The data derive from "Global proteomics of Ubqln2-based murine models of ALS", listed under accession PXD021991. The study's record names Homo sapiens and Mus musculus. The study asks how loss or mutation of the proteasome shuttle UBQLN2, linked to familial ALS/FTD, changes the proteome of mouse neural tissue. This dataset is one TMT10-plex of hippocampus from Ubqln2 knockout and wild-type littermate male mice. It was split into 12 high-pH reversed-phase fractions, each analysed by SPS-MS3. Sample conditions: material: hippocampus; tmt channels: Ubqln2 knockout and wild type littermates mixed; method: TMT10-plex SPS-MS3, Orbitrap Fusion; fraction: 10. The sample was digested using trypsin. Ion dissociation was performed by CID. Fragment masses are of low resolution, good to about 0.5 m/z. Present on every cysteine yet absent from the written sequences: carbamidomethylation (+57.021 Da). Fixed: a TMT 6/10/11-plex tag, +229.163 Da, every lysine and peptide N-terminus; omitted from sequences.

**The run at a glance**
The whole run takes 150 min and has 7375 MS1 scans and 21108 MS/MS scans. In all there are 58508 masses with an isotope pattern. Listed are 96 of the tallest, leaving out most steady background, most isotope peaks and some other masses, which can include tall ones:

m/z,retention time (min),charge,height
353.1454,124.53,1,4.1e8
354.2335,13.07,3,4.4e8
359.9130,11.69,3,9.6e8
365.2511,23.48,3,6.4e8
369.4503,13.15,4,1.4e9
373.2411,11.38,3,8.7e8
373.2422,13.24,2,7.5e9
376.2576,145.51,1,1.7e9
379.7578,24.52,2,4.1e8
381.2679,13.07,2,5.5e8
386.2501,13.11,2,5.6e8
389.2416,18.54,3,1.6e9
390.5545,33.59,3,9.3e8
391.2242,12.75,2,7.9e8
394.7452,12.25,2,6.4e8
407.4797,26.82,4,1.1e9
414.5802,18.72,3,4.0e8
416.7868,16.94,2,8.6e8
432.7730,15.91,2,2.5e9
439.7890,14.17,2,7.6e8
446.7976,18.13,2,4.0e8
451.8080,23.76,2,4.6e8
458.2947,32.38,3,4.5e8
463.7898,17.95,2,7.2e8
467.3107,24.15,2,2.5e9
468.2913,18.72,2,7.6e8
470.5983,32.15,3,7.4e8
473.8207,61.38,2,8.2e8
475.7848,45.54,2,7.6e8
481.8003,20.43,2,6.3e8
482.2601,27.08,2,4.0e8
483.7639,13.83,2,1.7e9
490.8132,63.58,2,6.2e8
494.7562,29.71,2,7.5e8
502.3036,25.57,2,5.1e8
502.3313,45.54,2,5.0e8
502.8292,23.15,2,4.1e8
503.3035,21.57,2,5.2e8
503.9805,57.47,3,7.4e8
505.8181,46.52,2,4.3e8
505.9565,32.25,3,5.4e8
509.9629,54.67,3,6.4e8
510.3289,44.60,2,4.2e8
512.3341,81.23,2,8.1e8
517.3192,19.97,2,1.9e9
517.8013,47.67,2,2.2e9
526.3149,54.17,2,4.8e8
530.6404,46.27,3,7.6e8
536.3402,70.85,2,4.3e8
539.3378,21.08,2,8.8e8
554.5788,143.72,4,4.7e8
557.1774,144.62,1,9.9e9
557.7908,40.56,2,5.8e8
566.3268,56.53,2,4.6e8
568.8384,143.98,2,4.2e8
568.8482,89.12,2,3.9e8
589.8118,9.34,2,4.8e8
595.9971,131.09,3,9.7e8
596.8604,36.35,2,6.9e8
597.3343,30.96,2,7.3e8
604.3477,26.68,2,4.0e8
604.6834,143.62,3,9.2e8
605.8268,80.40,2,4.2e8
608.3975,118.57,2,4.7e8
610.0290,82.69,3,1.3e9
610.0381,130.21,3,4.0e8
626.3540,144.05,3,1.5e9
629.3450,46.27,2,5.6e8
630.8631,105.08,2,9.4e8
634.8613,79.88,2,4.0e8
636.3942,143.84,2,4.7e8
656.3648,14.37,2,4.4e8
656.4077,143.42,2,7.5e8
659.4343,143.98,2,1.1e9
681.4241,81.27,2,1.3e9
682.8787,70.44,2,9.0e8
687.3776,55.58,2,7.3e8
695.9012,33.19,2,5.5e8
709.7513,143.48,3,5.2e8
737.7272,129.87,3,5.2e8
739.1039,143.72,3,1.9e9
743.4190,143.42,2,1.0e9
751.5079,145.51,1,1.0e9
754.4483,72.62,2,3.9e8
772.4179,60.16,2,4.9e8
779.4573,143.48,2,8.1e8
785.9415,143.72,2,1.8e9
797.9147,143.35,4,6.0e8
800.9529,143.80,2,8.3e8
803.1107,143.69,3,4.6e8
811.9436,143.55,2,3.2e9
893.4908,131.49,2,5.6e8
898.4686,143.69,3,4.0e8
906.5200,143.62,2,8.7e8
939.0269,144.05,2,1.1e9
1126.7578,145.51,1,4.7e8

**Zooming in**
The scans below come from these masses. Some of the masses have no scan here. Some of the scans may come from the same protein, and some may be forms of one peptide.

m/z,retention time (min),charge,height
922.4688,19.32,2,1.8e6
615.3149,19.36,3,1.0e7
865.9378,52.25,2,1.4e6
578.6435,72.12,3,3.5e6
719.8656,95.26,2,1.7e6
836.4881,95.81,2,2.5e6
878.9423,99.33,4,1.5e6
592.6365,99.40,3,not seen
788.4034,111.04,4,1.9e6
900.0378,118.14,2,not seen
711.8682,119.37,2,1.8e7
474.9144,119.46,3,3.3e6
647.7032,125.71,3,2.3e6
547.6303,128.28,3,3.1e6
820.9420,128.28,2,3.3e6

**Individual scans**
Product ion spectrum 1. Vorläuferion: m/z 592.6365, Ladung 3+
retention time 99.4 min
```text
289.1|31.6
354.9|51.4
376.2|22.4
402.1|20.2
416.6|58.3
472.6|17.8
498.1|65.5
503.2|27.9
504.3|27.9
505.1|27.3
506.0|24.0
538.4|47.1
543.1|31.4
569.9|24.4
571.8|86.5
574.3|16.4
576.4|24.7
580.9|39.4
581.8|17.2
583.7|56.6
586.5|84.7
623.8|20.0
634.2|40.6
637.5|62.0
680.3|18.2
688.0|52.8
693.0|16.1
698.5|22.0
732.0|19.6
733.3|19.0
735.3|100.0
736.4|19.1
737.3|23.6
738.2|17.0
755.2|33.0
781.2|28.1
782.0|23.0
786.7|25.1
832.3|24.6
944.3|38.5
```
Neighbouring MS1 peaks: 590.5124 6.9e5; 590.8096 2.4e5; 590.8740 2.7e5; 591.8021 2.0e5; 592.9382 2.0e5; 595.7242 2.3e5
Candidate sequences:
- SGGSSQVYFMTLNR (99%)
From: Misshapen-like kinase 1 (Mink1, Q9JM52)
Annotation: 289.1 = y2 | 402.1 = y3 | 503.2 = y4 | 634.2 = y5 | 781.2 = y6 | 944.3 = y7 | 472.6 = y7 2+ | 733.3 = b6 | 832.3 = b7 | 416.6 = b7 2+ | 498.1 = b8 2+ | 571.8 = b9 2+ | 637.5 = b10 2+ | 688.0 = b11 2+ | 693.0 = y12-H2O 2+ | 735.3 = b12-H2O 2+

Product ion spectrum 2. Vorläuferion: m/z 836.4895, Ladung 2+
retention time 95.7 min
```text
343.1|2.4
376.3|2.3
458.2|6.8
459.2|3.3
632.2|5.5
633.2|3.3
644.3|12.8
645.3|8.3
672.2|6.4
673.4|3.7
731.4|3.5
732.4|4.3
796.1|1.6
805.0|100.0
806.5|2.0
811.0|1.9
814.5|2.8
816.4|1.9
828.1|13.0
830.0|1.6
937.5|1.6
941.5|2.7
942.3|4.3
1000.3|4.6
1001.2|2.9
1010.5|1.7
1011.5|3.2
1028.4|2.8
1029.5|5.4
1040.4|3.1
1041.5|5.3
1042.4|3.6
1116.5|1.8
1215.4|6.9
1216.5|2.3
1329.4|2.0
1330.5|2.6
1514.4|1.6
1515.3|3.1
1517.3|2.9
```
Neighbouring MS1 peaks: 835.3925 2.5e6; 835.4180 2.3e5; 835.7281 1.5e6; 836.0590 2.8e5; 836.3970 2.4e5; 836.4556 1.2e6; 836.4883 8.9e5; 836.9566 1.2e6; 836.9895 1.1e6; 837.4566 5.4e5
Candidate sequences:
- LDSSPVLSPGNK (99%)
From: Misshapen-like kinase 1 (Mink1, Q9JM52)
Annotation: 376.3 = y1 | 644.3 = y4 | 731.4 = y5 | 1040.4 = y8 | 343.1 = b1 | 458.2 = b2 | 632.2 = b4 | 941.5 = b7 | 1028.4 = b8 | 1010.5 = b8-H2O | 1011.5 = b8-NH3 | 828.1 = parent-NH3 2+

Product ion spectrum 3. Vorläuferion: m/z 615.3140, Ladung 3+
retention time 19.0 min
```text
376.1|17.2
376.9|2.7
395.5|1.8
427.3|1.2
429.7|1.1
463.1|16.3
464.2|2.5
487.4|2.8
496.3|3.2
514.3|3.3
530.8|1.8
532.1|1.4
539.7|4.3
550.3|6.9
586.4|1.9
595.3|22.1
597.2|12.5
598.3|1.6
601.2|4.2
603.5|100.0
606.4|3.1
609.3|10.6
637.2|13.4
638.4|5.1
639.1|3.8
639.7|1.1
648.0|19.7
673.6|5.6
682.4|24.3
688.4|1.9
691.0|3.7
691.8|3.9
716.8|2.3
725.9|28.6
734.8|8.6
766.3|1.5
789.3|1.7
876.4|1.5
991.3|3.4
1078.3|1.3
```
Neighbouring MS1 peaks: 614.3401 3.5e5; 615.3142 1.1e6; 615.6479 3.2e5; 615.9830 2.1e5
Candidate sequences:
- GVTSNTSDSESSSK (99%)
From: Disks large homolog 3 (Dlg3, P70175)
Annotation: 376.1 = y1 | 463.1 = y2 | 550.3 = y3 | 637.2 = y4 | 991.3 = b8 | 496.3 = b8 2+ | 539.7 = b9 2+ | 648.0 = b11 2+ | 734.8 = b13 2+ | 595.3 = b10-H2O 2+ | 682.4 = b12-H2O 2+ | 725.9 = b13-H2O 2+ | 609.3 = parent-H2O 3+ | 376.9 = y1 13C | 464.2 = y2 13C | 638.4 = y4 13C

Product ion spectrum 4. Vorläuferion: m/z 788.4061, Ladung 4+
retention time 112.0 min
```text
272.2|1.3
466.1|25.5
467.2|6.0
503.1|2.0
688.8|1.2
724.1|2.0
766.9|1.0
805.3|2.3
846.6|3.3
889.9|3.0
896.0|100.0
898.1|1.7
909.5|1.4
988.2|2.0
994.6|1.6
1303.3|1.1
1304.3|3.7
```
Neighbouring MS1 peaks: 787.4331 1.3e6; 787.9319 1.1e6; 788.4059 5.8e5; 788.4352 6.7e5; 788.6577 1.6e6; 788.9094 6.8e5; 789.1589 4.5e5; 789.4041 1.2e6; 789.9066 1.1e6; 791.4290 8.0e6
Candidate sequences:
- VAAINVAHLEEADEGPEPARN[Deamidated]GVDPPPR (65%)
From: Calcium/calmodulin-dependent protein kinase kinase 1 (Camkk1, Q8VBY2), if the peptide is right
Annotation: 272.2 = y2 | 466.1 = y4 | 503.1 = b8 2+ | 846.6 = b14 2+ | 988.2 = b17 2+ | 896.0 = b24 3+ | 889.9 = b24-H2O 3+ | 467.2 = y4 13C

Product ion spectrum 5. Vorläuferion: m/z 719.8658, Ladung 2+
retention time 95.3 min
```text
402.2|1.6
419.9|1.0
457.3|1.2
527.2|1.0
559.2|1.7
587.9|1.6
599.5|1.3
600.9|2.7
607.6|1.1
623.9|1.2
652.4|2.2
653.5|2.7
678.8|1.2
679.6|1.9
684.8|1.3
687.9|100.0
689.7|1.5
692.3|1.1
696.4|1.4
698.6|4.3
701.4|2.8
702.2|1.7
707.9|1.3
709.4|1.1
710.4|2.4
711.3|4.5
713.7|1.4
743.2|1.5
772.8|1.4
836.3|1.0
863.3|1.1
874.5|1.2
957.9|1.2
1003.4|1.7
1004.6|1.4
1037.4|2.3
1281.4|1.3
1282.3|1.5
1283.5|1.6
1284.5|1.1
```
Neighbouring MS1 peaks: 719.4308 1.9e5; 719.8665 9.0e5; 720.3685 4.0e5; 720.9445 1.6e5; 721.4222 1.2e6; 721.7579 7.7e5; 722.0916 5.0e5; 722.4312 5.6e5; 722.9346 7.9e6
Candidate sequences:
- SIEALMEM[Oxidation]NR (85%)
From: Disks large homolog 3 (Dlg3, P70175)
Annotation: none

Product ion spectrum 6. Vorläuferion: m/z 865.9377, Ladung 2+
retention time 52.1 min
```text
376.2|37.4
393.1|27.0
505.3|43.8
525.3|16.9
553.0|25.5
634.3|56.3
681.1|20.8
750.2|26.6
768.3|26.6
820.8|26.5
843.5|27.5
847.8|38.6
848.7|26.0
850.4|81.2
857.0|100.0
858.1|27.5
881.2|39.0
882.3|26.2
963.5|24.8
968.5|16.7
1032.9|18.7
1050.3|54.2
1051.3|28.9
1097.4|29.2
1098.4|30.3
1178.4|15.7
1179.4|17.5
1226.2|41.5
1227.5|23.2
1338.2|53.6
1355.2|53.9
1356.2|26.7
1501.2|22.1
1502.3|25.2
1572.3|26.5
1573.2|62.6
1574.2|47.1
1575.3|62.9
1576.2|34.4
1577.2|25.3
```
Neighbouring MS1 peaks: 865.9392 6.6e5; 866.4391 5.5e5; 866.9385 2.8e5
Candidate sequences:
- YCQSLSEEEK (99%)
From: Prickle-like protein 1 (Prickle1, Q3U5C7)
Annotation: 376.2 = y1 | 505.3 = y2 | 634.3 = y3 | 850.4 = y5 | 963.5 = y6 | 1050.3 = y7 | 1178.4 = y8 | 1338.2 = y9 | 393.1 = b1 | 553.0 = b2 | 681.1 = b3 | 768.3 = b4 | 881.2 = b5 | 968.5 = b6 | 1097.4 = b7 | 1226.2 = b8 | 750.2 = b4-H2O | 525.3 = a2 | 857.0 = parent-H2O 2+ | 882.3 = b5 13C | 1051.3 = y7 13C

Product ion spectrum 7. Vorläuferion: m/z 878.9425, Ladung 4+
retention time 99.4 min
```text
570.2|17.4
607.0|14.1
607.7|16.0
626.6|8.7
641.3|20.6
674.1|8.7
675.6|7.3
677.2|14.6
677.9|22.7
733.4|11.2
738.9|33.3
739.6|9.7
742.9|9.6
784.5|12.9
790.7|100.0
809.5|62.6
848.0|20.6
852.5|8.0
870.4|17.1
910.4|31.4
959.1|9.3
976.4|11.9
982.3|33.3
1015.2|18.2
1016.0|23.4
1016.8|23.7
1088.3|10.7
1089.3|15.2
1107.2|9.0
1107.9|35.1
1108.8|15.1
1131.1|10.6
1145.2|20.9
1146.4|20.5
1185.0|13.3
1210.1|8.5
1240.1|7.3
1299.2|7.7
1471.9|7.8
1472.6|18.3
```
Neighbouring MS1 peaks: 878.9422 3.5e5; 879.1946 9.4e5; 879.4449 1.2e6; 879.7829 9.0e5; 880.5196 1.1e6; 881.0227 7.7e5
Candidate sequences:
- QNSDPTSEGPGPSPNPPSWVRPDNEAPPK (90%)
From: Misshapen-like kinase 1 (Mink1, Q9JM52)
Annotation: 570.2 = y3 | 641.3 = y4 | 626.6 = y9 2+ | 910.4 = y14 2+ | 607.0 = y14 3+ | 1016.0 = y16 2+ | 1107.9 = y18 2+ | 738.9 = y18 3+ | 1185.0 = y20 2+ | 809.5 = y21 3+ | 674.1 = b4 | 1088.3 = b8 | 1145.2 = b9 | 1299.2 = b11 | 790.7 = b14 2+ | 848.0 = b15 2+ | 1131.1 = b20 2+ | 1472.6 = b26 2+ | 982.3 = y7-NH3

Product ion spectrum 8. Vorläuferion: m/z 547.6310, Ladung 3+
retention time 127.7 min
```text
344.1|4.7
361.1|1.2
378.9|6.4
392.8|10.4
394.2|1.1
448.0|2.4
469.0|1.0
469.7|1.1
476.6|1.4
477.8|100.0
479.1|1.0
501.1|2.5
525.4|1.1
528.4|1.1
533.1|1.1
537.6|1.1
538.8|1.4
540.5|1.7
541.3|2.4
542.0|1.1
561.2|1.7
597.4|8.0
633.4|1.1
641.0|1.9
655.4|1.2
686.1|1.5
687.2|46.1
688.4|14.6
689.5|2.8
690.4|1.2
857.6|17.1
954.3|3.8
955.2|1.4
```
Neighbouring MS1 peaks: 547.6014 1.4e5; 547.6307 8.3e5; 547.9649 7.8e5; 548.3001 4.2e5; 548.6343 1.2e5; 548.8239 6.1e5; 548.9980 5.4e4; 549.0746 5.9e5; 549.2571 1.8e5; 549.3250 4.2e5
Candidate sequences:
- AEAWPPAQISWR (99%)
From: Intercellular adhesion molecule 5 (Icam5, Q60625)
Annotation: 448.0 = y3 | 857.6 = y7 | 954.3 = y8 | 477.8 = y8 2+ | 501.1 = b3 | 687.2 = b4 | 392.8 = b5 2+ | 688.4 = b4 13C | 955.2 = y8 13C

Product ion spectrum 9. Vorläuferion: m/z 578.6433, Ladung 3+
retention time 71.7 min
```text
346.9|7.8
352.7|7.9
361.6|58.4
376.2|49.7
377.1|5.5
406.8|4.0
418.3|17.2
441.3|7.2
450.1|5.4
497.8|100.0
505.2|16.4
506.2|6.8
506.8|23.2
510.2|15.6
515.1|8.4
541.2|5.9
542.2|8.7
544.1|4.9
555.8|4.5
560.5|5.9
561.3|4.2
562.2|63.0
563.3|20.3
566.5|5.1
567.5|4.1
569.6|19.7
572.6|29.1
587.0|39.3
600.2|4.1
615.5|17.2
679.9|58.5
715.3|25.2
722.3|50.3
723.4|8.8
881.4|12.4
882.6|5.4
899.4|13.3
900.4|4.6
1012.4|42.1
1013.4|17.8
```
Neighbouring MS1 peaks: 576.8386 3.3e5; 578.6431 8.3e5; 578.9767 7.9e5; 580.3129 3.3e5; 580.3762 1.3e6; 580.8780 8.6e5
Candidate sequences:
- IQEDPSLCGEK (99%)
From: COMM domain-containing protein 9 (Commd9, Q8K2Q0)
Annotation: 376.2 = y1 | 505.2 = y2 | 562.2 = y3 | 722.3 = y4 | 361.6 = y4 2+ | 418.3 = y5 2+ | 510.2 = y7 2+ | 600.2 = b3 | 715.3 = b4 | 406.8 = b5 2+ | 899.4 = b6 | 450.1 = b6 2+ | 1012.4 = b7 | 506.8 = b7 2+ | 587.0 = b8 2+ | 615.5 = b9 2+ | 679.9 = b10 2+ | 881.4 = b6-H2O | 441.3 = b6-H2O 2+ | 497.8 = b7-H2O 2+ | 572.6 = parent-H2O 3+ | 377.1 = y1 13C | 506.2 = y2 13C | 563.3 = y3 13C | 723.4 = y4 13C | 882.6 = b6-H2O 13C | 900.4 = b6 13C | 1013.4 = b7 13C

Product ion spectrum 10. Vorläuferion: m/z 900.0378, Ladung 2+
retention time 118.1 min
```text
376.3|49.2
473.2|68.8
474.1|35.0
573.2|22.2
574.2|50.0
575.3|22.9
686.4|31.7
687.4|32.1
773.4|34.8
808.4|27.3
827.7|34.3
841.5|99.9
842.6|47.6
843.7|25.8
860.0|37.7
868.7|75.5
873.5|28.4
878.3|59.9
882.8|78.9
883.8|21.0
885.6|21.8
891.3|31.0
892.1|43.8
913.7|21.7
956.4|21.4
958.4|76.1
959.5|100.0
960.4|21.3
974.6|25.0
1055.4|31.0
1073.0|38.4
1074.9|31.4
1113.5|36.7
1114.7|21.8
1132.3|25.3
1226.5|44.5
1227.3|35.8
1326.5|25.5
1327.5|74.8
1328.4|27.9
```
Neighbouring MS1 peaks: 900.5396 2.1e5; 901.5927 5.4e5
Candidate sequences:
- ELTLSANPGITPK (99%)
From: Leucine-rich repeat-containing protein 73 (LRRC73, Q5JTD7, Homo sapiens)
Annotation: 376.3 = y1 | 473.2 = y2 | 574.2 = y3 | 687.4 = y4 | 841.5 = y6 | 1113.5 = y9 | 1226.5 = y10 | 1327.5 = y11 | 573.2 = b3 | 686.4 = b4 | 773.4 = b5 | 958.4 = b7 | 1055.4 = b8 | 1326.5 = b11 | 891.3 = parent-H2O 2+ | 575.3 = y3 13C | 842.6 = y6 13C | 1114.7 = y9 13C | 1227.3 = y10 13C | 1328.4 = y11 13C

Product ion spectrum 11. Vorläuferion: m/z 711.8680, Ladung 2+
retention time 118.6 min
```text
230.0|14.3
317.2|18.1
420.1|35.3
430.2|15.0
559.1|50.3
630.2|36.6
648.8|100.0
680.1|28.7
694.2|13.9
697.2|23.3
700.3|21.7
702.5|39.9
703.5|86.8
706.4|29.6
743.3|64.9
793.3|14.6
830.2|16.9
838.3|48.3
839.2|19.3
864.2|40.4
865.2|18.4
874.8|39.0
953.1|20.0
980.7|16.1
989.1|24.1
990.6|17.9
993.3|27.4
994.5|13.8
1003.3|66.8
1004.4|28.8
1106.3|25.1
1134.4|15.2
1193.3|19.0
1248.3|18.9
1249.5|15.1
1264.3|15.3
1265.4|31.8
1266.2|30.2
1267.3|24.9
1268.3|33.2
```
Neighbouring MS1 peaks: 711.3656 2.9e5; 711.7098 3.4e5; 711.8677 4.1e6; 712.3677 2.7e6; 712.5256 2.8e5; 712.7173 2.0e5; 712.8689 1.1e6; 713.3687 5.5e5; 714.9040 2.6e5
Candidate sequences:
- SIEALMEMNR (99%)
From: Disks large homolog 3 (Dlg3, P70175)
Annotation: 420.1 = y3 | 680.1 = y5 | 793.3 = y6 | 864.2 = y7 | 993.3 = y8 | 1106.3 = y9 | 317.2 = b1 | 430.2 = b2 | 559.1 = b3 | 630.2 = b4 | 743.3 = b5 | 1003.3 = b7 | 1134.4 = b8 | 1248.3 = b9 | 702.5 = parent-H2O 2+ | 703.5 = parent-NH3 2+ | 865.2 = y7 13C | 1004.4 = b7 13C | 1249.5 = b9 13C

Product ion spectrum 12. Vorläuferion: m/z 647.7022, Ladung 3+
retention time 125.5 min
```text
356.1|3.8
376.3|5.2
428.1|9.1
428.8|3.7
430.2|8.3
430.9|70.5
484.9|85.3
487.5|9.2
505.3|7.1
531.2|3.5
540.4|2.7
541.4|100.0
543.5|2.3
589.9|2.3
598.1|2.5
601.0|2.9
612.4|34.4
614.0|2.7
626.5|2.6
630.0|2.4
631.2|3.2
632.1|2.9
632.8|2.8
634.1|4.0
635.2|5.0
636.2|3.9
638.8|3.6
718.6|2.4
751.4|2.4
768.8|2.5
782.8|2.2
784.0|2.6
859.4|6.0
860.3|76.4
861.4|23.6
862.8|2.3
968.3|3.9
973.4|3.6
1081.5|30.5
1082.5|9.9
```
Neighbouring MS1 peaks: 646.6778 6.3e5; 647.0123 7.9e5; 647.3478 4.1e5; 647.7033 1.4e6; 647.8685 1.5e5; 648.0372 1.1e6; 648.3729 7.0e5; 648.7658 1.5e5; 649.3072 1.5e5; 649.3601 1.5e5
Candidate sequences:
- DSVPQVLLPEEEK (99%)
From: Rho guanine nucleotide exchange factor 6 (Arhgef6, Q8K4I3)
Annotation: 376.3 = y1 | 505.3 = y2 | 860.3 = y5 | 430.9 = y5 2+ | 973.4 = y6 | 487.5 = y6 2+ | 531.2 = b3 | 428.1 = b6 2+ | 968.3 = b7 | 484.9 = b7 2+ | 1081.5 = b8 | 541.4 = b8 2+ | 589.9 = b9 2+ | 861.4 = y5 13C | 1082.5 = b8 13C

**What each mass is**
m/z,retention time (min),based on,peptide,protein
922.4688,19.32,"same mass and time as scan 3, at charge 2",GVTSNTSDSESSSK,Dlg3
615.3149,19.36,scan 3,GVTSNTSDSESSSK,Dlg3
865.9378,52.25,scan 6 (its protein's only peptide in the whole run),YCQSLSEEEK,Prickle1 (rests on one peptide)
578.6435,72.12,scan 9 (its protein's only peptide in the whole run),IQEDPSLCGEK,Commd9 (rests on one peptide)
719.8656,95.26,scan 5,SIEALMEM[Oxidation]NR,Dlg3
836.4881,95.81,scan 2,LDSSPVLSPGNK,Mink1
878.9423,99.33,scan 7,QNSDPTSEGPGPSPNPPSWVRPDNEAPPK,Mink1
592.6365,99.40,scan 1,SGGSSQVYFMTLNR,Mink1
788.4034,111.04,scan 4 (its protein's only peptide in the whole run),VAAINVAHLEEADEGPEPARN[Deamidated]GVDPPPR (uncertain),"Camkk1, if the peptide is right (rests on one peptide)"
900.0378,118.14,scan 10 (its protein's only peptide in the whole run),ELTLSANPGITPK,LRRC73 (rests on one peptide)
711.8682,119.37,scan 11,SIEALMEMNR,Dlg3
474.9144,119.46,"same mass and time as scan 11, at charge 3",SIEALMEMNR,Dlg3
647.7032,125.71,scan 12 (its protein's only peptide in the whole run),DSVPQVLLPEEEK,Arhgef6 (rests on one peptide)
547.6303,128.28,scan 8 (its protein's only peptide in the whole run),AEAWPPAQISWR,Icam5 (rests on one peptide)
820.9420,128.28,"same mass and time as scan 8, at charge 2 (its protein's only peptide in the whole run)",AEAWPPAQISWR,Icam5 (rests on one peptide)

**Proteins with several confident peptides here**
- Scans 1, 2 and 7: 3 peptides of Misshapen-like kinase 1 (Mink1, Q9JM52). These scans cover residues 642-670, 743-754 and 1289-1302 of its 1308 residues.
- Scans 3, 5 and 11: 2 peptides of Disks large homolog 3 (Dlg3, P70175). These scans cover residues 626-639 and 779-788 of its 849 residues.